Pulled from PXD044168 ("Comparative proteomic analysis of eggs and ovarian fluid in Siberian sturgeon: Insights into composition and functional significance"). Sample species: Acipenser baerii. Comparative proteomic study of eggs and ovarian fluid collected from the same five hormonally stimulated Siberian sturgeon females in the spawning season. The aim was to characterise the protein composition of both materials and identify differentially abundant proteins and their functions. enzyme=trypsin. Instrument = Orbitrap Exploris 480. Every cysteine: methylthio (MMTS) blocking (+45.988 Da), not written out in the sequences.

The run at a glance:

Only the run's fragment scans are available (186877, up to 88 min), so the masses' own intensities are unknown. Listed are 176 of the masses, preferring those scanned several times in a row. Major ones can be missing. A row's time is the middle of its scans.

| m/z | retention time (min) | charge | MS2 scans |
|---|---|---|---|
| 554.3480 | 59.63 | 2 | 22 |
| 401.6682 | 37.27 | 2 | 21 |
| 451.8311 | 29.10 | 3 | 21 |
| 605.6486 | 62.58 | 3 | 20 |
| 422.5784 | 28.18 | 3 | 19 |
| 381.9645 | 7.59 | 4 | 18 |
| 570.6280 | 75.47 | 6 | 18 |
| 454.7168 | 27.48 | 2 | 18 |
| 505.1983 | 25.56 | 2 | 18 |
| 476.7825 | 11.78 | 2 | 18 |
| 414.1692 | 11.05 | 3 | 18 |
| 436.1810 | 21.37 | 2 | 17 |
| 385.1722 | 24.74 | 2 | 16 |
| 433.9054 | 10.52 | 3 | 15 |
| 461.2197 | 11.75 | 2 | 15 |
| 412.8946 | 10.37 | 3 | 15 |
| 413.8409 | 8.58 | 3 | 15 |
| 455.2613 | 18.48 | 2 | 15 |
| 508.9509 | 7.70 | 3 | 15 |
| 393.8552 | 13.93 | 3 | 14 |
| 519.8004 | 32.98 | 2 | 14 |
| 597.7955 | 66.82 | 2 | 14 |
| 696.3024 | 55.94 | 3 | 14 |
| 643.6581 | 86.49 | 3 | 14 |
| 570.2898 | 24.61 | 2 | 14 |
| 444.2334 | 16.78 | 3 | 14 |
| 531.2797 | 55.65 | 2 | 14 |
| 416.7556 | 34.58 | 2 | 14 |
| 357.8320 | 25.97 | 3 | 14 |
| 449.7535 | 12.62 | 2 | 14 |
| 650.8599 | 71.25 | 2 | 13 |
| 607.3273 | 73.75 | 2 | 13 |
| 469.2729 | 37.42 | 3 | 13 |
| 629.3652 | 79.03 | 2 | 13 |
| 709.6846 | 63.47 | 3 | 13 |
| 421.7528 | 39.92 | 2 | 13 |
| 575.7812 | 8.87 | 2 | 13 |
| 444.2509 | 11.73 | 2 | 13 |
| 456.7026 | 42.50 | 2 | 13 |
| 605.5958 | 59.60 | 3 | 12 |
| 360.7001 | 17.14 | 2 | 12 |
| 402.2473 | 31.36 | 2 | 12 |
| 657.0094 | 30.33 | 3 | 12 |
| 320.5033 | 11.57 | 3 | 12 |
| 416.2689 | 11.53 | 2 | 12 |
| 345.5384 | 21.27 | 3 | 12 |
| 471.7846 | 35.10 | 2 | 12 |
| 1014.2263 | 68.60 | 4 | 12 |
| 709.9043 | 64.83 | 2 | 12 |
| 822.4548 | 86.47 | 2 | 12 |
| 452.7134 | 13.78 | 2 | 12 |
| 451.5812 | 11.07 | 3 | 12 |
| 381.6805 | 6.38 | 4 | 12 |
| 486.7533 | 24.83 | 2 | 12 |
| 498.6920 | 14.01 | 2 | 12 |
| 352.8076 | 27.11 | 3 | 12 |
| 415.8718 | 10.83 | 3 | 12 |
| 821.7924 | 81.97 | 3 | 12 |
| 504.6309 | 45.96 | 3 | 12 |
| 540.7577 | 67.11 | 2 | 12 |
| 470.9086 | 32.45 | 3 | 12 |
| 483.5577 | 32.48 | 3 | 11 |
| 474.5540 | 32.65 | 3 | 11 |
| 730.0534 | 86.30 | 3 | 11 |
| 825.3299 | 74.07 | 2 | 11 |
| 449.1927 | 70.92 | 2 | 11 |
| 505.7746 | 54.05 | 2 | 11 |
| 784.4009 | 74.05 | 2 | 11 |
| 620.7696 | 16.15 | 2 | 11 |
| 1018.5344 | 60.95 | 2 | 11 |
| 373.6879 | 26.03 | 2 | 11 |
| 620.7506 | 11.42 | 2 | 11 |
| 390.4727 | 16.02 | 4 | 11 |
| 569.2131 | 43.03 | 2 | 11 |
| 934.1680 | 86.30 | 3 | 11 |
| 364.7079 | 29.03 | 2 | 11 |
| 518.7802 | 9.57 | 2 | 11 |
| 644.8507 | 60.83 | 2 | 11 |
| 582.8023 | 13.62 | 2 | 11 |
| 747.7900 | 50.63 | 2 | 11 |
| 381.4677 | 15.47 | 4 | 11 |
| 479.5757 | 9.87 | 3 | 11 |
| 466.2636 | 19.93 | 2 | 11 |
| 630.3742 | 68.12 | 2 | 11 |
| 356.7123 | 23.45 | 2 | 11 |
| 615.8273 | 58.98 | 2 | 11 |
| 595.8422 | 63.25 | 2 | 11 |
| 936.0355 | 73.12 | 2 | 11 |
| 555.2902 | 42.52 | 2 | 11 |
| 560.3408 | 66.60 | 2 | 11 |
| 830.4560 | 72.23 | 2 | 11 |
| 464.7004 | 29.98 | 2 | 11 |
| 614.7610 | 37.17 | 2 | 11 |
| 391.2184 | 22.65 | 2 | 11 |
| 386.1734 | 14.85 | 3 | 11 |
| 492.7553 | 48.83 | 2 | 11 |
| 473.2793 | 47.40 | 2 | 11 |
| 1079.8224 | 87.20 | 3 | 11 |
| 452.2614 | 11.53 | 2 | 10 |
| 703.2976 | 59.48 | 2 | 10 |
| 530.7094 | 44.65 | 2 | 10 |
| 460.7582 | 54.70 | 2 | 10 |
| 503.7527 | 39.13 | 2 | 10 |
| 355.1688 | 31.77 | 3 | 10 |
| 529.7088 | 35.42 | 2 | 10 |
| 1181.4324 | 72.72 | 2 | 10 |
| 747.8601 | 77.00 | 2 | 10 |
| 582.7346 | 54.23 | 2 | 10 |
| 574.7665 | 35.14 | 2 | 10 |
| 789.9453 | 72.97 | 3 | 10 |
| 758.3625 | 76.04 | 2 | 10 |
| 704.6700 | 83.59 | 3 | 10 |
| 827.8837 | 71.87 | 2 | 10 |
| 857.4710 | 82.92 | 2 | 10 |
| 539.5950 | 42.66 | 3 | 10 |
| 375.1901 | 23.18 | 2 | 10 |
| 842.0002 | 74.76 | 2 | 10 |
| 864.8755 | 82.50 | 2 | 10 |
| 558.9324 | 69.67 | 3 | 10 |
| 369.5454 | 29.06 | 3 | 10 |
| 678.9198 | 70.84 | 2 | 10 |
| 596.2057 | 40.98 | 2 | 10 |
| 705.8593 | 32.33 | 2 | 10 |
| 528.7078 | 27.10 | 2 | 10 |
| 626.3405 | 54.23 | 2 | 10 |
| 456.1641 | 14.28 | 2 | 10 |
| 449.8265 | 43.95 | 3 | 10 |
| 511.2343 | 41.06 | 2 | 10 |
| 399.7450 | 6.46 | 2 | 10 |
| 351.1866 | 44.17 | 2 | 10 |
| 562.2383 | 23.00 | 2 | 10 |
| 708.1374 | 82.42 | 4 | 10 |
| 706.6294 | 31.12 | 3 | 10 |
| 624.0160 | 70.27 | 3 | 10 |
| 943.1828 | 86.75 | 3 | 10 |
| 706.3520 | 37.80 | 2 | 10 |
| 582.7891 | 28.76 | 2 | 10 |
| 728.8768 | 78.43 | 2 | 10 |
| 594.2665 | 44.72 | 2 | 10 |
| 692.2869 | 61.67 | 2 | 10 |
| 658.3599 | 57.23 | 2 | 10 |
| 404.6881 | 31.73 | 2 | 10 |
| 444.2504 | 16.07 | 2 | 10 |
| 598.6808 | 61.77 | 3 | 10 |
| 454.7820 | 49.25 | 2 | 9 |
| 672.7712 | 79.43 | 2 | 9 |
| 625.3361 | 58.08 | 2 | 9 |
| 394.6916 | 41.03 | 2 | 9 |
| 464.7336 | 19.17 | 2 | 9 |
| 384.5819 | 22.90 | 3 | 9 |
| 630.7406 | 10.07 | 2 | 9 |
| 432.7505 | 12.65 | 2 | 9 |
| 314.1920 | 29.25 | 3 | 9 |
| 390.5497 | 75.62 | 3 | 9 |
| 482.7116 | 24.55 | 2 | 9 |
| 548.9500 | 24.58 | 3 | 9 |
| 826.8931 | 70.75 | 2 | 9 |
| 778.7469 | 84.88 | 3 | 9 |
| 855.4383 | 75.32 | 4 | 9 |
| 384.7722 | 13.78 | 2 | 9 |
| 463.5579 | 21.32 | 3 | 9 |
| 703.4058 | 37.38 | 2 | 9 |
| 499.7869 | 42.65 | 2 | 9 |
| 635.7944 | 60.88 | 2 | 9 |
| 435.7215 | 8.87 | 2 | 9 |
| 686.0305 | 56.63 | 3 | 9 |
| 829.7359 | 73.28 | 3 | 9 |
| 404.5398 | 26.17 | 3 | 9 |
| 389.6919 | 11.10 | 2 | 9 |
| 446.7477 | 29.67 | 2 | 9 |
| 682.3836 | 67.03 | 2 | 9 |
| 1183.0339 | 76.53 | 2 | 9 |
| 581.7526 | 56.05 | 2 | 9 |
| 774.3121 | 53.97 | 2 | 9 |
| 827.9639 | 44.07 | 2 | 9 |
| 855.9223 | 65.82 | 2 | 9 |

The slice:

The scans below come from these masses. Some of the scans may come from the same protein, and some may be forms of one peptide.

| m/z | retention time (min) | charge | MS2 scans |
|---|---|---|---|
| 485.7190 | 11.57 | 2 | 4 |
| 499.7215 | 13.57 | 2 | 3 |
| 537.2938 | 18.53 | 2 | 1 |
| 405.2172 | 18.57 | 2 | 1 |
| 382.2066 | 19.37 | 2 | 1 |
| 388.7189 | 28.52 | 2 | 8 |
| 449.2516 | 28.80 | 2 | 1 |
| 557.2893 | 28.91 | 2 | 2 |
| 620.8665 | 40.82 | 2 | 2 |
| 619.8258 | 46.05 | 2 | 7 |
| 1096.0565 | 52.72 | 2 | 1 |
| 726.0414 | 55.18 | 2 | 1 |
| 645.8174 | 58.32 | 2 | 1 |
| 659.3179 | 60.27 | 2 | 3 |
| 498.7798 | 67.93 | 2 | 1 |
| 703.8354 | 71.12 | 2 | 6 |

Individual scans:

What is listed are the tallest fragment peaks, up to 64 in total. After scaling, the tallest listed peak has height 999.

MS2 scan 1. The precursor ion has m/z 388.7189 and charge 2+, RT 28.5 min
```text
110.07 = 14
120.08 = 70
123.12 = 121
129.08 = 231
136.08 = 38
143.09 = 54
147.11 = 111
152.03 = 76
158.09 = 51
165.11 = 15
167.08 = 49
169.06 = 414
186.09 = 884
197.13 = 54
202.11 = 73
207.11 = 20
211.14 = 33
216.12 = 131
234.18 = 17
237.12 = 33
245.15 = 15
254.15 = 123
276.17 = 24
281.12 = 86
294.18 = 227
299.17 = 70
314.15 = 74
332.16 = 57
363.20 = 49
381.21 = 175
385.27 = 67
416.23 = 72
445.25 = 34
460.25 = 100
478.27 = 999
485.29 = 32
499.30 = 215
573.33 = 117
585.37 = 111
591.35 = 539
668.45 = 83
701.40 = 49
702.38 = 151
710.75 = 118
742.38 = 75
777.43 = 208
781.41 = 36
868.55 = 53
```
Peptide: GQLPSFK (0.99)
From: Glutathione S-transferase A-like (AOXY_G4785, A0AAD8LNN6, Acipenser oxyrinchus)
Fragment annotation:
```text
110.07 = 14 ?
120.08 = 70 immonium F
123.12 = 121 ?
129.08 = 231 ?
136.08 = 38 ?
143.09 = 54 ?
147.11 = 111 y1
152.03 = 76 ?
158.09 = 51 a2
165.11 = 15 ?
167.08 = 49 ?
169.06 = 414 b2-17
186.09 = 884 b2
197.13 = 54 ?
202.11 = 73 ?
207.11 = 20 ?
211.14 = 33 internal-LP
216.12 = 131 ?
234.18 = 17 ?
237.12 = 33 ?
245.15 = 15 ?
254.15 = 123 ?
276.17 = 24 y2-18
281.12 = 86 ?
294.18 = 227 y2
299.17 = 70 b3
314.15 = 74 internal-PSF-18
332.16 = 57 internal-PSF
363.20 = 49 y3-18
381.21 = 175 y3
385.27 = 67 ?
416.23 = 72 ?
445.25 = 34 internal-LPSF
460.25 = 100 y4-18
478.27 = 999 y4
485.29 = 32 ?
499.30 = 215 ?
573.33 = 117 y5-18
585.37 = 111 ?
591.35 = 539 y5
668.45 = 83 ?
701.40 = 49 y6-18
702.38 = 151 y6-17
710.75 = 118 ?
742.38 = 75 ?
777.43 = 208 ?
781.41 = 36 ?
868.55 = 53 ?
```

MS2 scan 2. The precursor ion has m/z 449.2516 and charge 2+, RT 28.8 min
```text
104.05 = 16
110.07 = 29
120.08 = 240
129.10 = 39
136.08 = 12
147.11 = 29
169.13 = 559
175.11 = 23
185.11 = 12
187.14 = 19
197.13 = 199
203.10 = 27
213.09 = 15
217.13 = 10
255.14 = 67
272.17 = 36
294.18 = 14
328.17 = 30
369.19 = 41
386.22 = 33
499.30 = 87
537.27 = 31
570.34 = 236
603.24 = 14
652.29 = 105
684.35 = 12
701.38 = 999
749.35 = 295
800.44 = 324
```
Peptide: PVMAINPR (0.99)
From: Glutathione S-transferase A-like (AOXY_G4785, A0AAD8LNN6, Acipenser oxyrinchus)
Fragment annotation:
```text
104.05 = 16 immonium M
110.07 = 29 ?
120.08 = 240 ?
129.10 = 39 ?
136.08 = 12 ?
147.11 = 29 ?
169.13 = 559 a2
175.11 = 23 ?
185.11 = 12 ?
187.14 = 19 ?
197.13 = 199 b2
203.10 = 27 ?
213.09 = 15 ?
217.13 = 10 ?
255.14 = 67 y2-17
272.17 = 36 y2
294.18 = 14 ?
328.17 = 30 b3
369.19 = 41 y3-17
386.22 = 33 y3
499.30 = 87 y4
537.27 = 31 ?
570.34 = 236 y5
603.24 = 14 ?
652.29 = 105 ?
684.35 = 12 y6-17
701.38 = 999 y6
749.35 = 295 ?
800.44 = 324 y7
```

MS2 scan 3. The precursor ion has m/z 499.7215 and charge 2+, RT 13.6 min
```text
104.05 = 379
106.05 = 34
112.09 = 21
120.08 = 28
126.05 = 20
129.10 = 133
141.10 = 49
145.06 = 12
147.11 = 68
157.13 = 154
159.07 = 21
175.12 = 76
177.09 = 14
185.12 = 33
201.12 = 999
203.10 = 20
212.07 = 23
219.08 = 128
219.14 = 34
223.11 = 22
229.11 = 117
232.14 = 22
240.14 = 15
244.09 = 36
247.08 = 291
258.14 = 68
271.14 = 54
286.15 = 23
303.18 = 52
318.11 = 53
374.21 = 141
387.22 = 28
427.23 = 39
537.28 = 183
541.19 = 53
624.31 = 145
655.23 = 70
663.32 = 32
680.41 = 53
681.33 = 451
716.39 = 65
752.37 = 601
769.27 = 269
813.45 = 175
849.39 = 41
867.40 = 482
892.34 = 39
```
Peptide: MDAGSYAAGR (0.99)
From: a variant or close relative of Glutathione S-transferase A-like (AOXY_G4785, A0AAD8LNN6, Acipenser oxyrinchus)
Fragment annotation:
```text
104.05 = 379 immonium M
106.05 = 34 ?
112.09 = 21 immonium R-17
120.08 = 28 ?
126.05 = 20 ?
129.10 = 133 ?
141.10 = 49 ?
145.06 = 12 internal-GS
147.11 = 68 ?
157.13 = 154 ?
159.07 = 21 ?
175.12 = 76 y1
177.09 = 14 ?
185.12 = 33 ?
201.12 = 999 ?
203.10 = 20 ?
212.07 = 23 ?
219.08 = 128 a2
219.14 = 34 ?
223.11 = 22 ?
229.11 = 117 ?
232.14 = 22 y2
240.14 = 15 ?
244.09 = 36 internal-DAG
247.08 = 291 b2
258.14 = 68 ?
271.14 = 54 ?
286.15 = 23 y3-17
303.18 = 52 y3
318.11 = 53 b3
374.21 = 141 y4
387.22 = 28 ?
427.23 = 39 ?
537.28 = 183 y5
541.19 = 53 ?
624.31 = 145 y6
655.23 = 70 ?
663.32 = 32 y7-18
680.41 = 53 ?
681.33 = 451 y7
716.39 = 65 ?
752.37 = 601 y8
769.27 = 269 ?
813.45 = 175 ?
849.39 = 41 y9-18
867.40 = 482 y9
892.34 = 39 ?
```

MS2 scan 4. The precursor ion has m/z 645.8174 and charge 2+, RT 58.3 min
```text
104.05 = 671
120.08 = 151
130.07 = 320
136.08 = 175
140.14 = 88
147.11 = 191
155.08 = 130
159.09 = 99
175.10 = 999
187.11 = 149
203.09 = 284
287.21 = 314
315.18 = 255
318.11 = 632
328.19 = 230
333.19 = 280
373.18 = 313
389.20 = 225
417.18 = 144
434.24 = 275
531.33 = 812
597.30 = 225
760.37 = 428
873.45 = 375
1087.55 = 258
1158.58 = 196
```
Peptide: MADVIYYTWK with an M+1 precursor (0.99)
From: a variant or close relative of Glutathione S-transferase A-like (AOXY_G4785, A0AAD8LNN6, Acipenser oxyrinchus)
Fragment annotation:
```text
104.05 = 671 immonium M
120.08 = 151 ?
130.07 = 320 ?
136.08 = 175 immonium Y
140.14 = 88 ?
147.11 = 191 y1
155.08 = 130 ?
159.09 = 99 immonium W
175.10 = 999 ?
187.11 = 149 ?
203.09 = 284 b2
287.21 = 314 ?
315.18 = 255 y2-18
318.11 = 632 b3
328.19 = 230 ?
333.19 = 280 y2
373.18 = 313 ?
389.20 = 225 ?
417.18 = 144 b4
434.24 = 275 y3
531.33 = 812 ?
597.30 = 225 y4
760.37 = 428 y5
873.45 = 375 y6
1087.55 = 258 y8
1158.58 = 196 y9
```

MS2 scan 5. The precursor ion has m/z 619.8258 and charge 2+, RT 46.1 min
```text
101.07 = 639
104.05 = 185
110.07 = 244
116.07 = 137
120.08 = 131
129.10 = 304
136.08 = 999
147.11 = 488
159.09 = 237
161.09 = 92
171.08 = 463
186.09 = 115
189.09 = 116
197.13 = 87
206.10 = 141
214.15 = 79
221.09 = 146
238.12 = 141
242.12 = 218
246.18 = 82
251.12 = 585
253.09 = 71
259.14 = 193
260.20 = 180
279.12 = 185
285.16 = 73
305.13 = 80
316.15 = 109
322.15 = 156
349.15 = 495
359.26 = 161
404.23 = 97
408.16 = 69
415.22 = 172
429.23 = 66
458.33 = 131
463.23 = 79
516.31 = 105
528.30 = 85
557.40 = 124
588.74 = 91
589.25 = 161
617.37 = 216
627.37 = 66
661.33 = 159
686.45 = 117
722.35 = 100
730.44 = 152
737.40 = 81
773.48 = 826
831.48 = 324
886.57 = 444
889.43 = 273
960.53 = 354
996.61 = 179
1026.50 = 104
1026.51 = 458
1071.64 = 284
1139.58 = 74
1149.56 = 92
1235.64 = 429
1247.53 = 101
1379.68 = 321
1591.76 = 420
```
Peptide: MFETLTLQQK (0.99)
From: Glutathione S-transferase A-like (AOXY_G4785, A0AAD8LNN6, Acipenser oxyrinchus)
Fragment annotation:
```text
101.07 = 639 immonium Q
104.05 = 185 immonium M
110.07 = 244 ?
116.07 = 137 ?
120.08 = 131 immonium F
129.10 = 304 ?
136.08 = 999 ?
147.11 = 488 ?
159.09 = 237 ?
161.09 = 92 ?
171.08 = 463 ?
186.09 = 115 ?
189.09 = 116 ?
197.13 = 87 ?
206.10 = 141 ?
214.15 = 79 ?
221.09 = 146 ?
238.12 = 141 ?
242.12 = 218 ?
246.18 = 82 ?
251.12 = 585 a2
253.09 = 71 ?
259.14 = 193 ?
260.20 = 180 ?
279.12 = 185 b2
285.16 = 73 ?
305.13 = 80 ?
316.15 = 109 ?
322.15 = 156 ?
349.15 = 495 ?
359.26 = 161 ?
404.23 = 97 ?
408.16 = 69 b3
415.22 = 172 ?
429.23 = 66 ?
458.33 = 131 ?
463.23 = 79 ?
516.31 = 105 y4
528.30 = 85 ?
557.40 = 124 ?
588.74 = 91 ?
589.25 = 161 ?
617.37 = 216 y5
627.37 = 66 ?
661.33 = 159 ?
686.45 = 117 ?
722.35 = 100 ?
730.44 = 152 y6
737.40 = 81 ?
773.48 = 826 ?
831.48 = 324 y7
886.57 = 444 ?
889.43 = 273 ?
960.53 = 354 y8
996.61 = 179 ?
1026.50 = 104 ?
1026.51 = 458 ?
1071.64 = 284 ?
1139.58 = 74 ?
1149.56 = 92 ?
1235.64 = 429 ?
1247.53 = 101 ?
1379.68 = 321 ?
1591.76 = 420 ?
```

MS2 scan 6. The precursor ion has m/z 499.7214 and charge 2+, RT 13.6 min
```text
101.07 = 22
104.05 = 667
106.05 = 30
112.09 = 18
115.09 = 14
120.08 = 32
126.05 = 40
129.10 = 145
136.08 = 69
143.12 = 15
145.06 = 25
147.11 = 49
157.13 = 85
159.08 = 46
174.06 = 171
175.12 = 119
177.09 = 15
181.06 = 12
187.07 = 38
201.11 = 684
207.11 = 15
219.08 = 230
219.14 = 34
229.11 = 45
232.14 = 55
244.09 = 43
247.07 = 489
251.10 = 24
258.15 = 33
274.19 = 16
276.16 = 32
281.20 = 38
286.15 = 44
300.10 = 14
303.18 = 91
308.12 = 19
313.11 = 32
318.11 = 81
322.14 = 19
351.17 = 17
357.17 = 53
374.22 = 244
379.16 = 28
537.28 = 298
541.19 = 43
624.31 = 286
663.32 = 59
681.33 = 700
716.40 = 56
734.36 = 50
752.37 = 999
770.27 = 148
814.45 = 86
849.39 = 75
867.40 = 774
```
Same precursor as scan 3 and at about the same time. Recurring here: scan 3's y2, y3, y4, y5, y6, y7, y8 and y9.
Peptide: MDAGSYAAGR (0.99)
From: a variant or close relative of Glutathione S-transferase A-like (AOXY_G4785, A0AAD8LNN6, Acipenser oxyrinchus)
Fragment annotation:
```text
101.07 = 22 ?
104.05 = 667 immonium M
106.05 = 30 ?
112.09 = 18 immonium R-17
115.09 = 14 ?
120.08 = 32 ?
126.05 = 40 ?
129.10 = 145 ?
136.08 = 69 immonium Y
143.12 = 15 ?
145.06 = 25 internal-GS
147.11 = 49 ?
157.13 = 85 ?
159.08 = 46 internal-DA-28
174.06 = 171 ?
175.12 = 119 y1
177.09 = 15 ?
181.06 = 12 ?
187.07 = 38 internal-DA
201.11 = 684 ?
207.11 = 15 ?
219.08 = 230 a2
219.14 = 34 ?
229.11 = 45 ?
232.14 = 55 y2
244.09 = 43 internal-DAG
247.07 = 489 b2
251.10 = 24 internal-SY
258.15 = 33 ?
274.19 = 16 ?
276.16 = 32 ?
281.20 = 38 ?
286.15 = 44 y3-17
300.10 = 14 b3-18
303.18 = 91 y3
308.12 = 19 internal-GSY
313.11 = 32 ?
318.11 = 81 b3
322.14 = 19 internal-SYA
351.17 = 17 ?
357.17 = 53 ?
374.22 = 244 y4
379.16 = 28 internal-AGSY
537.28 = 298 y5
541.19 = 43 ?
624.31 = 286 y6
663.32 = 59 y7-18
681.33 = 700 y7
716.40 = 56 ?
734.36 = 50 y8-18
752.37 = 999 y8
770.27 = 148 ?
814.45 = 86 ?
849.39 = 75 y9-18
867.40 = 774 y9
```

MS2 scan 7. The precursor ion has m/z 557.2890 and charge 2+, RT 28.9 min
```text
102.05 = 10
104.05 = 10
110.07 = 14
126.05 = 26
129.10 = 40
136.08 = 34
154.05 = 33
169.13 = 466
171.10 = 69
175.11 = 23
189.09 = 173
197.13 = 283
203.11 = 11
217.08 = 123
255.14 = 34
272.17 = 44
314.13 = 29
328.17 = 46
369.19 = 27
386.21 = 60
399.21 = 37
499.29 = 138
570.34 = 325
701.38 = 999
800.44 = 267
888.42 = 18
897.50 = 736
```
Relative to scan 2, the neutral mass is about 216.07 Da heavier. Shared peaks include that scan's y2, y3, y4, y5, y6 and y7.
Peptide: SEPVMAINPR (0.99)
From: Glutathione S-transferase A-like (AOXY_G4785, A0AAD8LNN6, Acipenser oxyrinchus)
Fragment annotation:
```text
102.05 = 10 immonium E
104.05 = 10 immonium M
110.07 = 14 ?
126.05 = 26 ?
129.10 = 40 ?
136.08 = 34 ?
154.05 = 33 ?
169.13 = 466 internal-PV-28
171.10 = 69 ?
175.11 = 23 ?
189.09 = 173 a2
197.13 = 283 internal-PV
203.11 = 11 ?
217.08 = 123 b2
255.14 = 34 y2-17
272.17 = 44 y2
314.13 = 29 b3
328.17 = 46 internal-PVM
369.19 = 27 y3-17
386.21 = 60 y3
399.21 = 37 internal-PVMA
499.29 = 138 y4
570.34 = 325 y5
701.38 = 999 y6
800.44 = 267 y7
888.42 = 18 ?
897.50 = 736 y8
```

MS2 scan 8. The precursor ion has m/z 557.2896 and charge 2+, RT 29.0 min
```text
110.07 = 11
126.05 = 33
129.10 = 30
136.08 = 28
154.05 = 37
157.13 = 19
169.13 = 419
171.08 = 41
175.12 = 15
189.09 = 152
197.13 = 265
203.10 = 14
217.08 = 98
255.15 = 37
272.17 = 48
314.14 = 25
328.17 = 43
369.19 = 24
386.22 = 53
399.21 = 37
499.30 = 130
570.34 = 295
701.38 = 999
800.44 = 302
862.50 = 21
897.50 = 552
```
Same precursor as scan 7 and at about the same time. Shared peaks include that scan's b3, y2, y3, y4, y5, y6, y7 and y8.
Peptide: SEPVMAINPR (0.99)
From: Glutathione S-transferase A-like (AOXY_G4785, A0AAD8LNN6, Acipenser oxyrinchus)
Fragment annotation:
```text
110.07 = 11 ?
126.05 = 33 ?
129.10 = 30 ?
136.08 = 28 ?
154.05 = 37 ?
157.13 = 19 ?
169.13 = 419 internal-PV-28
171.08 = 41 ?
175.12 = 15 y1
189.09 = 152 a2
197.13 = 265 internal-PV
203.10 = 14 ?
217.08 = 98 b2
255.15 = 37 y2-17
272.17 = 48 y2
314.14 = 25 b3
328.17 = 43 internal-PVM
369.19 = 24 y3-17
386.22 = 53 y3
399.21 = 37 internal-PVMA
499.30 = 130 y4
570.34 = 295 y5
701.38 = 999 y6
800.44 = 302 y7
862.50 = 21 ?
897.50 = 552 y8
```

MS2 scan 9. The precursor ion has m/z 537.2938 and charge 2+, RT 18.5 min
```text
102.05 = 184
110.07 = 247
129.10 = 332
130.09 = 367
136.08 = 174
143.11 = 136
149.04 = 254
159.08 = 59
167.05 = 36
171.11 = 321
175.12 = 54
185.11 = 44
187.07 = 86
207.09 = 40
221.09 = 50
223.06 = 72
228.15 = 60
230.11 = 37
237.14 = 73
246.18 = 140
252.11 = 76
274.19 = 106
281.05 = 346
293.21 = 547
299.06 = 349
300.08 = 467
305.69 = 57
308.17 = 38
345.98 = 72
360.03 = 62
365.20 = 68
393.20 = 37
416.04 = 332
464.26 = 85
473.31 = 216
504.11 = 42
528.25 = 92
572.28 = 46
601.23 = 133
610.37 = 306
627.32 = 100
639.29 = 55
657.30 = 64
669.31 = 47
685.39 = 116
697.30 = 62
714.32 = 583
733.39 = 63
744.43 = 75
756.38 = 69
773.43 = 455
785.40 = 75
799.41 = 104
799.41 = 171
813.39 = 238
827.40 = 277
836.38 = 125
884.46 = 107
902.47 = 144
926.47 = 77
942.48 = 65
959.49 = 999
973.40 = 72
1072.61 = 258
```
Peptide: LGEYHNLVK with an M+1 precursor (0.99)
From: Glutathione S-transferase A-like (AOXY_G4785, A0AAD8LNN6, Acipenser oxyrinchus)
Fragment annotation:
```text
102.05 = 184 immonium E
110.07 = 247 immonium H
129.10 = 332 y1-18
130.09 = 367 y1-17
136.08 = 174 immonium Y
143.11 = 136 ?
149.04 = 254 ?
159.08 = 59 internal-GE-28
167.05 = 36 ?
171.11 = 321 b2
175.12 = 54 ?
185.11 = 44 ?
187.07 = 86 internal-GE
207.09 = 40 ?
221.09 = 50 ?
223.06 = 72 ?
228.15 = 60 ?
230.11 = 37 ?
237.14 = 73 ?
246.18 = 140 y2
252.11 = 76 internal-HN
274.19 = 106 ?
281.05 = 346 ?
293.21 = 547 ?
299.06 = 349 ?
300.08 = 467 ?
305.69 = 57 y5^2
308.17 = 38 ?
345.98 = 72 ?
360.03 = 62 ?
365.20 = 68 internal-HNL
393.20 = 37 ?
416.04 = 332 ?
464.26 = 85 internal-HNLV
473.31 = 216 y4
504.11 = 42 ?
528.25 = 92 internal-YHNL
572.28 = 46 ?
601.23 = 133 ?
610.37 = 306 y5
627.32 = 100 ?
639.29 = 55 ?
657.30 = 64 ?
669.31 = 47 ?
685.39 = 116 ?
697.30 = 62 b6-17
714.32 = 583 b6
733.39 = 63 ?
744.43 = 75 ?
756.38 = 69 ?
773.43 = 455 y6
785.40 = 75 ?
799.41 = 104 ?
799.41 = 171 a7
813.39 = 238 ?
827.40 = 277 b7
836.38 = 125 ?
884.46 = 107 y7-18
902.47 = 144 y7
926.47 = 77 b8
942.48 = 65 y8-17
959.49 = 999 y8
973.40 = 72 ?
1072.61 = 258 ?
```

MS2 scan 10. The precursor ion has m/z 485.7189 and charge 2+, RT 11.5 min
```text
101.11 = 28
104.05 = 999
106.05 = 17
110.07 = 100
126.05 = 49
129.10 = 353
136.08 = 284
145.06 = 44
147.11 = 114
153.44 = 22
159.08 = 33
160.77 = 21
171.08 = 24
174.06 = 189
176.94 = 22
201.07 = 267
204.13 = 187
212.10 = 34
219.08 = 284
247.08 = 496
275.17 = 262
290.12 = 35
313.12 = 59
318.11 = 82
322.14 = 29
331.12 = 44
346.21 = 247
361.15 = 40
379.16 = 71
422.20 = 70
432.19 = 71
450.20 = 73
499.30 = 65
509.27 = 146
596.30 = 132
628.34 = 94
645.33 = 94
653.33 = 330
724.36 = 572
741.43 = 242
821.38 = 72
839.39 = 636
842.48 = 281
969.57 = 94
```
Peptide: MDAGSYAAGK (0.99)
From: Glutathione S-transferase A-like (AOXY_G4785, A0AAD8LNN6, Acipenser oxyrinchus)
Fragment annotation:
```text
101.11 = 28 immonium K
104.05 = 999 immonium M
106.05 = 17 ?
110.07 = 100 ?
126.05 = 49 ?
129.10 = 353 y1-18
136.08 = 284 immonium Y
145.06 = 44 internal-GS
147.11 = 114 y1
153.44 = 22 ?
159.08 = 33 ?
160.77 = 21 ?
171.08 = 24 ?
174.06 = 189 ?
176.94 = 22 ?
201.07 = 267 ?
204.13 = 187 y2
212.10 = 34 ?
219.08 = 284 a2
247.08 = 496 b2
275.17 = 262 y3
290.12 = 35 a3
313.12 = 59 ?
318.11 = 82 b3
322.14 = 29 internal-SYA
331.12 = 44 ?
346.21 = 247 y4
361.15 = 40 ?
379.16 = 71 internal-AGSY
422.20 = 70 ?
432.19 = 71 ?
450.20 = 73 ?
499.30 = 65 ?
509.27 = 146 y5
596.30 = 132 y6
628.34 = 94 ?
645.33 = 94 ?
653.33 = 330 y7
724.36 = 572 y8
741.43 = 242 ?
821.38 = 72 y9-18
839.39 = 636 y9
842.48 = 281 ?
969.57 = 94 ?
```

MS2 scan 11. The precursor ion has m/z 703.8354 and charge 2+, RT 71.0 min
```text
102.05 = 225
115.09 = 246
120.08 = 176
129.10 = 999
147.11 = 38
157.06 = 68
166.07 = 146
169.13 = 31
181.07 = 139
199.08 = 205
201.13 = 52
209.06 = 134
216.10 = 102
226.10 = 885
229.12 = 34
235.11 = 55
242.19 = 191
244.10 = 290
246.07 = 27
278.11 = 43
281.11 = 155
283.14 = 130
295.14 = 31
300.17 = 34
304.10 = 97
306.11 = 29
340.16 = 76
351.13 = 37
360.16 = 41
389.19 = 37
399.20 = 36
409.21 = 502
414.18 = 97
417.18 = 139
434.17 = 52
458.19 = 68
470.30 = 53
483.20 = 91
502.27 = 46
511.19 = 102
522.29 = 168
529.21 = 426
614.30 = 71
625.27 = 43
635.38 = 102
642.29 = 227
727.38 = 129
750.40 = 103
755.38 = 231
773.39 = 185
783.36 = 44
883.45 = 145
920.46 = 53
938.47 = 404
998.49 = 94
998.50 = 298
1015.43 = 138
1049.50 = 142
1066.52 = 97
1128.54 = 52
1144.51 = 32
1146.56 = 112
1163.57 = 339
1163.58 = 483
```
Peptide: ENPQGMDILKDF (0.99)
From: Glutathione S-transferase A-like (AOXY_G4785, A0AAD8LNN6, Acipenser oxyrinchus)
Fragment annotation:
```text
102.05 = 225 a1
115.09 = 246 ?
120.08 = 176 immonium F
129.10 = 999 ?
147.11 = 38 ?
157.06 = 68 ?
166.07 = 146 ?
169.13 = 31 ?
181.07 = 139 ?
199.08 = 205 ?
201.13 = 52 ?
209.06 = 134 ?
216.10 = 102 a2
226.10 = 885 ?
229.12 = 34 ?
235.11 = 55 ?
242.19 = 191 ?
244.10 = 290 ?
246.07 = 27 ?
278.11 = 43 ?
281.11 = 155 y2
283.14 = 130 internal-PQG
295.14 = 31 ?
300.17 = 34 ?
304.10 = 97 internal-GMD
306.11 = 29 ?
340.16 = 76 internal-NPQ
351.13 = 37 ?
360.16 = 41 internal-MDI
389.19 = 37 ?
399.20 = 36 ?
409.21 = 502 y3
414.18 = 97 internal-PQGM
417.18 = 139 internal-GMDI
434.17 = 52 ?
458.19 = 68 ?
470.30 = 53 internal-DILK
483.20 = 91 ?
502.27 = 46 ?
511.19 = 102 ?
522.29 = 168 y4
529.21 = 426 internal-PQGMD
614.30 = 71 ?
625.27 = 43 ?
635.38 = 102 y5
642.29 = 227 internal-PQGMDI
727.38 = 129 ?
750.40 = 103 y6
755.38 = 231 ?
773.39 = 185 ?
783.36 = 44 ?
883.45 = 145 ?
920.46 = 53 y8-18
938.47 = 404 y8
998.49 = 94 ?
998.50 = 298 ?
1015.43 = 138 ?
1049.50 = 142 y9-17
1066.52 = 97 y9
1128.54 = 52 ?
1144.51 = 32 ?
1146.56 = 112 y10-17
1163.57 = 339 ?
1163.58 = 483 y10
```

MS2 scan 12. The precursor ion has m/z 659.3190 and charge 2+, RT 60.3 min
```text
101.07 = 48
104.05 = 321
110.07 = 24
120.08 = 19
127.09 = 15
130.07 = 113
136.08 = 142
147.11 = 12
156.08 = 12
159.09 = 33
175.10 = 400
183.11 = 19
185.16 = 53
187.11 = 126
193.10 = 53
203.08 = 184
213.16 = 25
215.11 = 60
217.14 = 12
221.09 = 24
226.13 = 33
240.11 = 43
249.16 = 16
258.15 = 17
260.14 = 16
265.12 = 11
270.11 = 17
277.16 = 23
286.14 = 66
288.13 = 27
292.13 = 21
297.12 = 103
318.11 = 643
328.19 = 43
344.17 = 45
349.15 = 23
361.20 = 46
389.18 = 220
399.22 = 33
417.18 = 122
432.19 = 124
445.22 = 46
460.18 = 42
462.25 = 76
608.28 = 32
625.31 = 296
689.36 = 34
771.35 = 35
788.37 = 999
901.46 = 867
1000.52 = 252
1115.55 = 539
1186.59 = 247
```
Peptide: MADVIYYTWR (0.99)
From: Glutathione S-transferase A-like (AOXY_G4785, A0AAD8LNN6, Acipenser oxyrinchus)
Fragment annotation:
```text
101.07 = 48 ?
104.05 = 321 immonium M
110.07 = 24 ?
120.08 = 19 ?
127.09 = 15 ?
130.07 = 113 ?
136.08 = 142 immonium Y
147.11 = 12 ?
156.08 = 12 ?
159.09 = 33 immonium W
175.10 = 400 ?
183.11 = 19 ?
185.16 = 53 internal-VI-28
187.11 = 126 ?
193.10 = 53 ?
203.08 = 184 b2
213.16 = 25 internal-VI
215.11 = 60 ?
217.14 = 12 ?
221.09 = 24 ?
226.13 = 33 ?
240.11 = 43 ?
249.16 = 16 internal-IY-28
258.15 = 17 ?
260.14 = 16 internal-TW-28
265.12 = 11 internal-YT
270.11 = 17 ?
277.16 = 23 internal-IY
286.14 = 66 internal-ADV
288.13 = 27 internal-TW
292.13 = 21 ?
297.12 = 103 ?
318.11 = 643 b3
328.19 = 43 internal-DVI
344.17 = 45 y2-17
349.15 = 23 ?
361.20 = 46 y2
389.18 = 220 a4
399.22 = 33 internal-ADVI
417.18 = 122 b4
432.19 = 124 ?
445.22 = 46 y3-17
460.18 = 42 ?
462.25 = 76 y3
608.28 = 32 y4-17
625.31 = 296 y4
689.36 = 34 ?
771.35 = 35 y5-17
788.37 = 999 y5
901.46 = 867 y6
1000.52 = 252 y7
1115.55 = 539 y8
1186.59 = 247 y9
```

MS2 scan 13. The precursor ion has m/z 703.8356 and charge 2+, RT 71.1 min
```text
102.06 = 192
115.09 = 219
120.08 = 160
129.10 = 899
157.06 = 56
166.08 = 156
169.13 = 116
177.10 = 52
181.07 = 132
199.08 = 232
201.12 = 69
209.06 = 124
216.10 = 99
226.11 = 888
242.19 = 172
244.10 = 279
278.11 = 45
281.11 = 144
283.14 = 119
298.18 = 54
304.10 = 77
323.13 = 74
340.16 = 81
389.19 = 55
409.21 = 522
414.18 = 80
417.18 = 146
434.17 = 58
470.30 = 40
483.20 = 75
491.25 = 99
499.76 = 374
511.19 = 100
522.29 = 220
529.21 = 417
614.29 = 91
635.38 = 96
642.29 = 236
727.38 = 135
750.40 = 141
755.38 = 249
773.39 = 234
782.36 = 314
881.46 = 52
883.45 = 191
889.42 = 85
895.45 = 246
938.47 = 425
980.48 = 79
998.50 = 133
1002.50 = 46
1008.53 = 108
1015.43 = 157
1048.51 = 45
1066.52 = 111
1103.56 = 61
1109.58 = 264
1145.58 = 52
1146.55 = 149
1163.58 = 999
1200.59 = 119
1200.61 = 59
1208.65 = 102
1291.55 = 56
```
Same precursor as scan 11 and at about the same time. Recurring here: scan 11's y2, y3, y4, y5, y6, y8, y9 and y10.
Peptide: ENPQGMDILKDF (0.99)
From: Glutathione S-transferase A-like (AOXY_G4785, A0AAD8LNN6, Acipenser oxyrinchus)
Fragment annotation:
```text
102.06 = 192 a1
115.09 = 219 ?
120.08 = 160 immonium F
129.10 = 899 ?
157.06 = 56 ?
166.08 = 156 ?
169.13 = 116 ?
177.10 = 52 ?
181.07 = 132 ?
199.08 = 232 ?
201.12 = 69 ?
209.06 = 124 ?
216.10 = 99 a2
226.11 = 888 ?
242.19 = 172 ?
244.10 = 279 ?
278.11 = 45 ?
281.11 = 144 y2
283.14 = 119 internal-PQG
298.18 = 54 ?
304.10 = 77 internal-GMD
323.13 = 74 b3-18
340.16 = 81 internal-NPQ
389.19 = 55 ?
409.21 = 522 y3
414.18 = 80 ?
417.18 = 146 internal-GMDI
434.17 = 58 ?
470.30 = 40 internal-DILK
483.20 = 75 ?
491.25 = 99 ?
499.76 = 374 ?
511.19 = 100 ?
522.29 = 220 y4
529.21 = 417 ?
614.29 = 91 ?
635.38 = 96 y5
642.29 = 236 internal-PQGMDI
727.38 = 135 ?
750.40 = 141 y6
755.38 = 249 ?
773.39 = 234 ?
782.36 = 314 ?
881.46 = 52 ?
883.45 = 191 ?
889.42 = 85 ?
895.45 = 246 ?
938.47 = 425 y8
980.48 = 79 ?
998.50 = 133 ?
1002.50 = 46 ?
1008.53 = 108 ?
1015.43 = 157 ?
1048.51 = 45 y9-18
1066.52 = 111 y9
1103.56 = 61 ?
1109.58 = 264 ?
1145.58 = 52 y10-18
1146.55 = 149 y10-17
1163.58 = 999 y10
1200.59 = 119 ?
1200.61 = 59 ?
1208.65 = 102 ?
1291.55 = 56 ?
```

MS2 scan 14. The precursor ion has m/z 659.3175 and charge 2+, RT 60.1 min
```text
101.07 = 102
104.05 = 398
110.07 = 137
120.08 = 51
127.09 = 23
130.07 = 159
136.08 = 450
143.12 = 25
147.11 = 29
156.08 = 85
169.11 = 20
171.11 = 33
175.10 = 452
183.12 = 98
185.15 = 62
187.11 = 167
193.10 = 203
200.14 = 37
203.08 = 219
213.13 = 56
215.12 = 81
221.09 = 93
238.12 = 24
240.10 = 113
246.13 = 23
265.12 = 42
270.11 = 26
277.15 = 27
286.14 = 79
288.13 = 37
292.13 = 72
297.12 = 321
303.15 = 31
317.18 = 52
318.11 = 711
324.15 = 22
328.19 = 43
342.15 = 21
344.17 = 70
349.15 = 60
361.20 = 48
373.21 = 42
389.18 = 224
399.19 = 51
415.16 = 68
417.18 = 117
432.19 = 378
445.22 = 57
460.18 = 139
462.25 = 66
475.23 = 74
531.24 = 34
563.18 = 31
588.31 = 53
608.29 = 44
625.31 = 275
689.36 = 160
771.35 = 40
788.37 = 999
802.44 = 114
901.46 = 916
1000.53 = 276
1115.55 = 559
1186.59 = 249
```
The same precursor as scan 12 and at about the same time. Recurring here: that scan's y2, y3, y4, y5, y6, y7, y8 and y9.
Peptide: MADVIYYTWR (0.99)
From: Glutathione S-transferase A-like (AOXY_G4785, A0AAD8LNN6, Acipenser oxyrinchus)
Fragment annotation:
```text
101.07 = 102 ?
104.05 = 398 immonium M
110.07 = 137 ?
120.08 = 51 ?
127.09 = 23 ?
130.07 = 159 ?
136.08 = 450 immonium Y
143.12 = 25 ?
147.11 = 29 ?
156.08 = 85 ?
169.11 = 20 ?
171.11 = 33 ?
175.10 = 452 ?
183.12 = 98 ?
185.15 = 62 ?
187.11 = 167 ?
193.10 = 203 ?
200.14 = 37 ?
203.08 = 219 b2
213.13 = 56 ?
215.12 = 81 ?
221.09 = 93 ?
238.12 = 24 ?
240.10 = 113 ?
246.13 = 23 ?
265.12 = 42 internal-YT
270.11 = 26 ?
277.15 = 27 internal-IY
286.14 = 79 internal-ADV
288.13 = 37 internal-TW
292.13 = 72 ?
297.12 = 321 ?
303.15 = 31 ?
317.18 = 52 ?
318.11 = 711 b3
324.15 = 22 ?
328.19 = 43 internal-DVI
342.15 = 21 ?
344.17 = 70 y2-17
349.15 = 60 ?
361.20 = 48 y2
373.21 = 42 ?
389.18 = 224 a4
399.19 = 51 ?
415.16 = 68 ?
417.18 = 117 b4
432.19 = 378 ?
445.22 = 57 y3-17
460.18 = 139 ?
462.25 = 66 y3
475.23 = 74 ?
531.24 = 34 ?
563.18 = 31 ?
588.31 = 53 ?
608.29 = 44 y4-17
625.31 = 275 y4
689.36 = 160 ?
771.35 = 40 y5-17
788.37 = 999 y5
802.44 = 114 ?
901.46 = 916 y6
1000.53 = 276 y7
1115.55 = 559 y8
1186.59 = 249 y9
```

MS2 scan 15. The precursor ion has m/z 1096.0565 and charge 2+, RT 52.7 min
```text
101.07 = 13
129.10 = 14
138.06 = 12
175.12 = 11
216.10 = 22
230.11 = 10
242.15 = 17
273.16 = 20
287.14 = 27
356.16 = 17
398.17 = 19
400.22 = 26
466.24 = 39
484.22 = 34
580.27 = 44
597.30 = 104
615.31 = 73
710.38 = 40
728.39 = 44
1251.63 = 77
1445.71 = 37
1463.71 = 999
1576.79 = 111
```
Peptide: SQGTQLIPDSSAEQALVYQR (0.90)
From: Glutathione S-transferase A-like (AOXY_G4785, A0AAD8LNN6, Acipenser oxyrinchus)
Fragment annotation:
```text
101.07 = 13 immonium Q
129.10 = 14 ?
138.06 = 12 ?
175.12 = 11 y1
216.10 = 22 b2
230.11 = 10 internal-TQ
242.15 = 17 internal-QL
273.16 = 20 ?
287.14 = 27 internal-QGT
356.16 = 17 b4-18
398.17 = 19 ?
400.22 = 26 internal-GTQL
466.24 = 39 y3
484.22 = 34 b5-18
580.27 = 44 ?
597.30 = 104 b6-18
615.31 = 73 b6
710.38 = 40 b7-18
728.39 = 44 b7
1251.63 = 77 y11
1445.71 = 37 y13-18
1463.71 = 999 y13
1576.79 = 111 y14
```

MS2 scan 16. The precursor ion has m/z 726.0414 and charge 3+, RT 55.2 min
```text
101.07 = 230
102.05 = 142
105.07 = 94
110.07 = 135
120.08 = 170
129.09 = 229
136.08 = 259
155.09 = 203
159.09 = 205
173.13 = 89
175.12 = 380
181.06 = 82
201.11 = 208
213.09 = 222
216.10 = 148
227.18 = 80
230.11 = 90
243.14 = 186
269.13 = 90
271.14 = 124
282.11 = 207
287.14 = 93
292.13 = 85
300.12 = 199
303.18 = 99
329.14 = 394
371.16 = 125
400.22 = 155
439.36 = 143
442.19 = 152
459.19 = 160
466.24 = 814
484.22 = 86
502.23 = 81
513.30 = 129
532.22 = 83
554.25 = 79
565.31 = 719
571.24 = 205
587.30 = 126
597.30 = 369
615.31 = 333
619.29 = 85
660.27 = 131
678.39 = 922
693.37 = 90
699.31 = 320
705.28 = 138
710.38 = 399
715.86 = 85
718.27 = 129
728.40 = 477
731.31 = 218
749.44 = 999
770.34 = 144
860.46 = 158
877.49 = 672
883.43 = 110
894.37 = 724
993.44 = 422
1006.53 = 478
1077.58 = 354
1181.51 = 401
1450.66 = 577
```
Peptide: SQGTQLIPDSAAEQALVYQR with an M+1 precursor (0.99)
From: a variant or close relative of Glutathione S-transferase A-like (AOXY_G4785, A0AAD8LNN6, Acipenser oxyrinchus)
Fragment annotation:
```text
101.07 = 230 immonium Q
102.05 = 142 ?
105.07 = 94 ?
110.07 = 135 ?
120.08 = 170 ?
129.09 = 229 ?
136.08 = 259 immonium Y
155.09 = 203 ?
159.09 = 205 ?
173.13 = 89 ?
175.12 = 380 y1
181.06 = 82 ?
201.11 = 208 ?
213.09 = 222 internal-PD
216.10 = 148 b2
227.18 = 80 internal-LI
230.11 = 90 internal-TQ
243.14 = 186 ?
269.13 = 90 internal-QGT-18
271.14 = 124 ?
282.11 = 207 internal-PDS-18
287.14 = 93 internal-QGT
292.13 = 85 internal-YQ
300.12 = 199 internal-PDS
303.18 = 99 y2
329.14 = 394 internal-AEQ
371.16 = 125 internal-PDSA
400.22 = 155 internal-GTQL
439.36 = 143 ?
442.19 = 152 internal-PDSAA
459.19 = 160 ?
466.24 = 814 y3
484.22 = 86 b5-18
502.23 = 81 b5
513.30 = 129 ?
532.22 = 83 ?
554.25 = 79 ?
565.31 = 719 y4
571.24 = 205 internal-PDSAAE
587.30 = 126 ?
597.30 = 369 b6-18
615.31 = 333 b6
619.29 = 85 ?
660.27 = 131 ?
678.39 = 922 y5
693.37 = 90 ?
699.31 = 320 ?
705.28 = 138 ?
710.38 = 399 b7-18
715.86 = 85 y13-17^2
718.27 = 129 ?
728.40 = 477 b7
731.31 = 218 ?
749.44 = 999 y6
770.34 = 144 ?
860.46 = 158 y7-17
877.49 = 672 y7
883.43 = 110 ?
894.37 = 724 ?
993.44 = 422 ?
1006.53 = 478 y8
1077.58 = 354 y9
1181.51 = 401 ?
1450.66 = 577 ?
```

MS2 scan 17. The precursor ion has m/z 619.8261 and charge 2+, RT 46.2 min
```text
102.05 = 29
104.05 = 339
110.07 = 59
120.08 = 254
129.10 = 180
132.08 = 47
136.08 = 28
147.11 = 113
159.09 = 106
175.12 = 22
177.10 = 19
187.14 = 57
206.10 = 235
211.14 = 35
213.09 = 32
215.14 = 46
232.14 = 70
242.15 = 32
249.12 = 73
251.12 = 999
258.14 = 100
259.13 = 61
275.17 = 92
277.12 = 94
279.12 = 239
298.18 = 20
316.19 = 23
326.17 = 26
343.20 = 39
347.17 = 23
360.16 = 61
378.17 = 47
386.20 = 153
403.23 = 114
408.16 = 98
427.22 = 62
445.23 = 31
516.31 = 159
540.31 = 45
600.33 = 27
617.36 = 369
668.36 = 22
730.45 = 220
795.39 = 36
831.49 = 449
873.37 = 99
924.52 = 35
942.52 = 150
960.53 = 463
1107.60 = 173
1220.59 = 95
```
Same precursor as scan 5 and at about the same time. Recurring here: scan 5's b2, y4, y5, y6, y7 and y8.
Peptide: MFETLTLQQK (0.99)
From: Glutathione S-transferase A-like (AOXY_G4785, A0AAD8LNN6, Acipenser oxyrinchus)
Fragment annotation:
```text
102.05 = 29 ?
104.05 = 339 immonium M
110.07 = 59 ?
120.08 = 254 immonium F
129.10 = 180 ?
132.08 = 47 ?
136.08 = 28 ?
147.11 = 113 ?
159.09 = 106 ?
175.12 = 22 ?
177.10 = 19 ?
187.14 = 57 ?
206.10 = 235 ?
211.14 = 35 ?
213.09 = 32 ?
215.14 = 46 internal-TL
232.14 = 70 ?
242.15 = 32 ?
249.12 = 73 internal-FE-28
251.12 = 999 a2
258.14 = 100 y2-17
259.13 = 61 ?
275.17 = 92 ?
277.12 = 94 internal-FE
279.12 = 239 b2
298.18 = 20 internal-TLT-18
316.19 = 23 internal-TLT
326.17 = 26 ?
343.20 = 39 internal-TLQ
347.17 = 23 ?
360.16 = 61 ?
378.17 = 47 internal-FET
386.20 = 153 y3-17
403.23 = 114 y3
408.16 = 98 ?
427.22 = 62 ?
445.23 = 31 internal-ETLT
516.31 = 159 y4
540.31 = 45 ?
600.33 = 27 y5-17
617.36 = 369 y5
668.36 = 22 ?
730.45 = 220 y6
795.39 = 36 ?
831.49 = 449 y7
873.37 = 99 ?
924.52 = 35 ?
942.52 = 150 y8-18
960.53 = 463 y8
1107.60 = 173 y9
1220.59 = 95 ?
```

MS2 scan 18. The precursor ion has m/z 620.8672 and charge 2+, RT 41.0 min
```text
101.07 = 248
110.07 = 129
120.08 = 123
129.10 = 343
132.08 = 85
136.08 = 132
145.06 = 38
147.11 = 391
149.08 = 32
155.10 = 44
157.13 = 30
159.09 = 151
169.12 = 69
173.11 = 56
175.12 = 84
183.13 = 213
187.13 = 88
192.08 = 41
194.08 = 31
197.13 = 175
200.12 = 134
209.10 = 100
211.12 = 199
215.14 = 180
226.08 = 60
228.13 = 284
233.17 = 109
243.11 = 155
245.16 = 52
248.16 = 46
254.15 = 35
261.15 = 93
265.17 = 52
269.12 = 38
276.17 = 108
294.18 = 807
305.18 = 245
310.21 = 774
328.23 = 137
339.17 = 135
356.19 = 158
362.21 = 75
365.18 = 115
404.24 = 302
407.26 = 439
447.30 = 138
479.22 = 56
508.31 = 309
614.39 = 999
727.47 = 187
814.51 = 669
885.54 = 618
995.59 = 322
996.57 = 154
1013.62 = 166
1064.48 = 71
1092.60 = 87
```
Peptide: LNQASLPIIGSK (0.99)
From: Chymotrypsinogen A-like (CTRL, A0AAD8DGD2, Acipenser oxyrinchus)
Fragment annotation:
```text
101.07 = 248 immonium Q
110.07 = 129 ?
120.08 = 123 ?
129.10 = 343 y1-18
132.08 = 85 ?
136.08 = 132 ?
145.06 = 38 ?
147.11 = 391 y1
149.08 = 32 ?
155.10 = 44 ?
157.13 = 30 ?
159.09 = 151 ?
169.12 = 69 ?
173.11 = 56 ?
175.12 = 84 ?
183.13 = 213 ?
187.13 = 88 ?
192.08 = 41 ?
194.08 = 31 ?
197.13 = 175 ?
200.12 = 134 ?
209.10 = 100 ?
211.12 = 199 ?
215.14 = 180 ?
226.08 = 60 ?
228.13 = 284 b2
233.17 = 109 ?
243.11 = 155 ?
245.16 = 52 ?
248.16 = 46 ?
254.15 = 35 ?
261.15 = 93 ?
265.17 = 52 ?
269.12 = 38 ?
276.17 = 108 ?
294.18 = 807 ?
305.18 = 245 ?
310.21 = 774 ?
328.23 = 137 ?
339.17 = 135 b3-17
356.19 = 158 b3
362.21 = 75 ?
365.18 = 115 ?
404.24 = 302 ?
407.26 = 439 ?
447.30 = 138 ?
479.22 = 56 ?
508.31 = 309 ?
614.39 = 999 y6
727.47 = 187 y7
814.51 = 669 y8
885.54 = 618 y9
995.59 = 322 y10-18
996.57 = 154 y10-17
1013.62 = 166 ?
1064.48 = 71 ?
1092.60 = 87 ?
```

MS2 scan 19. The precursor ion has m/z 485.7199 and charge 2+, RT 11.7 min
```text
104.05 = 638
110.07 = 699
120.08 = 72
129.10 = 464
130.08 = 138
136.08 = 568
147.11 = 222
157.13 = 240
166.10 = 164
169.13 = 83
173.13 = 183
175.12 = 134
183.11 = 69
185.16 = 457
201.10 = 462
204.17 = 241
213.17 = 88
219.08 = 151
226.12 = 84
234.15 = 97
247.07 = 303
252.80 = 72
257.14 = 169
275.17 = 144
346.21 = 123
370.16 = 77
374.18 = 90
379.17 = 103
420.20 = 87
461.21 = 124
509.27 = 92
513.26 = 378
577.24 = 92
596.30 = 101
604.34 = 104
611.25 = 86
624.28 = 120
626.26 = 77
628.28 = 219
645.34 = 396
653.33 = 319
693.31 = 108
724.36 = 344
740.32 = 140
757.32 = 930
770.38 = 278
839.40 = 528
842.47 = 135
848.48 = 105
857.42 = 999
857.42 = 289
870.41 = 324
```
The same precursor as scan 10 and at about the same time. Shared peaks include scan 10's y1, y3, y4, y5, y6, y7, y8 and y9.
Peptide: MDAGSYAAGK (0.99)
From: Glutathione S-transferase A-like (AOXY_G4785, A0AAD8LNN6, Acipenser oxyrinchus)
Fragment annotation:
```text
104.05 = 638 immonium M
110.07 = 699 ?
120.08 = 72 ?
129.10 = 464 y1-18
130.08 = 138 ?
136.08 = 568 immonium Y
147.11 = 222 y1
157.13 = 240 ?
166.10 = 164 ?
169.13 = 83 ?
173.13 = 183 ?
175.12 = 134 ?
183.11 = 69 ?
185.16 = 457 ?
201.10 = 462 ?
204.17 = 241 ?
213.17 = 88 ?
219.08 = 151 a2
226.12 = 84 ?
234.15 = 97 ?
247.07 = 303 b2
252.80 = 72 ?
257.14 = 169 ?
275.17 = 144 y3
346.21 = 123 y4
370.16 = 77 ?
374.18 = 90 ?
379.17 = 103 ?
420.20 = 87 y9^2
461.21 = 124 ?
509.27 = 92 y5
513.26 = 378 ?
577.24 = 92 ?
596.30 = 101 y6
604.34 = 104 ?
611.25 = 86 ?
624.28 = 120 ?
626.26 = 77 ?
628.28 = 219 ?
645.34 = 396 ?
653.33 = 319 y7
693.31 = 108 ?
724.36 = 344 y8
740.32 = 140 ?
757.32 = 930 ?
770.38 = 278 ?
839.40 = 528 y9
842.47 = 135 ?
848.48 = 105 ?
857.42 = 999 ?
857.42 = 289 ?
870.41 = 324 ?
```

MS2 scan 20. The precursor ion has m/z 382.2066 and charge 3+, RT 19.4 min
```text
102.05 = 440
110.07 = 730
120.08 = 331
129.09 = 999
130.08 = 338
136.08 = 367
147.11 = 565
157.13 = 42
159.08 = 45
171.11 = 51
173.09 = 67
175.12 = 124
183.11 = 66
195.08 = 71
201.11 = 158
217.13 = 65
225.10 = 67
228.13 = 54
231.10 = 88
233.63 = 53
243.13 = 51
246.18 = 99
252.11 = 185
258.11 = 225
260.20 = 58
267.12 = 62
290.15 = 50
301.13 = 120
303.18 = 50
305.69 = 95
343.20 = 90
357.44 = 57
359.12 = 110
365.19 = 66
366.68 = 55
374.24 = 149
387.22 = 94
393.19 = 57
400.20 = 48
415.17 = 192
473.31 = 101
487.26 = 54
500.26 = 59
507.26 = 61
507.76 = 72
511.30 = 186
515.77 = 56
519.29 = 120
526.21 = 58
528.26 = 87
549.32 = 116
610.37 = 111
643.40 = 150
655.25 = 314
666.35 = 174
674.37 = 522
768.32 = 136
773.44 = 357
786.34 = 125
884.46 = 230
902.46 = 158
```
Peptide: LEEYHNLVK (0.99)
From: a variant or close relative of Glutathione S-transferase A-like (AOXY_G4785, A0AAD8LNN6, Acipenser oxyrinchus)
Fragment annotation:
```text
102.05 = 440 immonium E
110.07 = 730 immonium H
120.08 = 331 ?
129.09 = 999 ?
130.08 = 338 ?
136.08 = 367 immonium Y
147.11 = 565 y1
157.13 = 42 ?
159.08 = 45 ?
171.11 = 51 ?
173.09 = 67 ?
175.12 = 124 ?
183.11 = 66 ?
195.08 = 71 ?
201.11 = 158 ?
217.13 = 65 ?
225.10 = 67 ?
228.13 = 54 ?
231.10 = 88 ?
233.63 = 53 ?
243.13 = 51 b2
246.18 = 99 y2
252.11 = 185 ?
258.11 = 225 ?
260.20 = 58 ?
267.12 = 62 ?
290.15 = 50 ?
301.13 = 120 ?
303.18 = 50 ?
305.69 = 95 y5^2
343.20 = 90 ?
357.44 = 57 ?
359.12 = 110 ?
365.19 = 66 internal-HNL
366.68 = 55 ?
374.24 = 149 ?
387.22 = 94 y6^2
393.19 = 57 ?
400.20 = 48 ?
415.17 = 192 internal-YHN
473.31 = 101 y4
487.26 = 54 ?
500.26 = 59 ?
507.26 = 61 y8-18^2
507.76 = 72 y8-17^2
511.30 = 186 ?
515.77 = 56 ?
519.29 = 120 ?
526.21 = 58 ?
528.26 = 87 internal-YHNL
549.32 = 116 ?
610.37 = 111 y5
643.40 = 150 ?
655.25 = 314 ?
666.35 = 174 ?
674.37 = 522 ?
768.32 = 136 b6-18
773.44 = 357 y6
786.34 = 125 b6
884.46 = 230 y7-18
902.46 = 158 y7
```

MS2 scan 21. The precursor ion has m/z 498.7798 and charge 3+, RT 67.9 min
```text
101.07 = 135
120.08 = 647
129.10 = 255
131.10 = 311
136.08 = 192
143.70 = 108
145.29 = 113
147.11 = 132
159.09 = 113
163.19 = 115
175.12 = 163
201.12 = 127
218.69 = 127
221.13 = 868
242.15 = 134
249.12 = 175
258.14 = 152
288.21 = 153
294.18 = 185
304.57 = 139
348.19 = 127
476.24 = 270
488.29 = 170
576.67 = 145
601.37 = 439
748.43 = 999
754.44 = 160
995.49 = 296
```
Peptide: unassigned

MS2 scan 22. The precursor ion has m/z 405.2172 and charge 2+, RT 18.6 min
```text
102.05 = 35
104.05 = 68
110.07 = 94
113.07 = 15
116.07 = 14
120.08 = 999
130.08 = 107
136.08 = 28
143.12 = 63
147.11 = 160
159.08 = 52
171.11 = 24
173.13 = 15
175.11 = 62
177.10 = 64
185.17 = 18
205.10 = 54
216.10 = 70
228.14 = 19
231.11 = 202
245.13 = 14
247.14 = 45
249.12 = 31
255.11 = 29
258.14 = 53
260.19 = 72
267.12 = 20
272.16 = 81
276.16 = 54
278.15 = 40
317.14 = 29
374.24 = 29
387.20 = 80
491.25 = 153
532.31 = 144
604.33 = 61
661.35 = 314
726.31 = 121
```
Peptide: FGLSQEK with an M+1 precursor (0.99)
From: a variant or close relative of Glutathione S-transferase A-like (AOXY_G4785, A0AAD8LNN6, Acipenser oxyrinchus)
Fragment annotation:
```text
102.05 = 35 ?
104.05 = 68 ?
110.07 = 94 ?
113.07 = 15 ?
116.07 = 14 ?
120.08 = 999 immonium F
130.08 = 107 y1-17
136.08 = 28 ?
143.12 = 63 internal-GL-28
147.11 = 160 y1
159.08 = 52 ?
171.11 = 24 internal-GL
173.13 = 15 ?
175.11 = 62 ?
177.10 = 64 a2
185.17 = 18 ?
205.10 = 54 b2
216.10 = 70 internal-SQ
228.14 = 19 ?
231.11 = 202 ?
245.13 = 14 ?
247.14 = 45 ?
249.12 = 31 ?
255.11 = 29 ?
258.14 = 53 y2-18
260.19 = 72 ?
267.12 = 20 ?
272.16 = 81 ?
276.16 = 54 y2
278.15 = 40 ?
317.14 = 29 ?
374.24 = 29 ?
387.20 = 80 b4-18
491.25 = 153 y4
532.31 = 144 ?
604.33 = 61 y5
661.35 = 314 y6
726.31 = 121 ?
```

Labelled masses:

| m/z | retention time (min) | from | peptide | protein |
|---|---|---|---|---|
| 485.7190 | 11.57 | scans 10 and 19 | MDAGSYAAGK | Glutathione S-transferase A-like (A0AAD8LNN6) |
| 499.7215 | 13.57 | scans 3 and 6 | MDAGSYAAGR | a variant or close relative of Glutathione S-transferase A-like (A0AAD8LNN6) |
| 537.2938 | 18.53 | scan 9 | LGEYHNLVK with an M+1 precursor | Glutathione S-transferase A-like (A0AAD8LNN6) |
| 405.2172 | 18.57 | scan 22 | FGLSQEK with an M+1 precursor | a variant or close relative of Glutathione S-transferase A-like (A0AAD8LNN6) |
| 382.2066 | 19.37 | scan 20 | LEEYHNLVK | a variant or close relative of Glutathione S-transferase A-like (A0AAD8LNN6) |
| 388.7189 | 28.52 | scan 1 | GQLPSFK | Glutathione S-transferase A-like (A0AAD8LNN6) |
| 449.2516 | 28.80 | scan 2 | PVMAINPR | Glutathione S-transferase A-like (A0AAD8LNN6) |
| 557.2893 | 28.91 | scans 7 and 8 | SEPVMAINPR | Glutathione S-transferase A-like (A0AAD8LNN6) |
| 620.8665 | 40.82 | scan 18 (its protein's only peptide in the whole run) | LNQASLPIIGSK | CTRL (rests on one peptide) |
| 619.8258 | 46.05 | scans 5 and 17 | MFETLTLQQK | Glutathione S-transferase A-like (A0AAD8LNN6) |
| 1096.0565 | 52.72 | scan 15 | SQGTQLIPDSSAEQALVYQR | Glutathione S-transferase A-like (A0AAD8LNN6) |
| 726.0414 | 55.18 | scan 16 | SQGTQLIPDSAAEQALVYQR with an M+1 precursor | a variant or close relative of Glutathione S-transferase A-like (A0AAD8LNN6) |
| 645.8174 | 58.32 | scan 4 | MADVIYYTWK with an M+1 precursor | a variant or close relative of Glutathione S-transferase A-like (A0AAD8LNN6) |
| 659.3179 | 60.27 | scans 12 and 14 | MADVIYYTWR | Glutathione S-transferase A-like (A0AAD8LNN6) |
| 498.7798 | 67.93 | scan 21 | unknown | - |
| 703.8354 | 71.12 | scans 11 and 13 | ENPQGMDILKDF | Glutathione S-transferase A-like (A0AAD8LNN6) |

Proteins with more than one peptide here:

- Scans 1, 2, 3, 4, 5, 6, 7, 8, 9, 10, 11, 12, 13, 14, 15, 16, 17, 19, 20 and 22: 14 peptides of Glutathione S-transferase A-like (AOXY_G4785, A0AAD8LNN6, Acipenser oxyrinchus) or of its close relatives.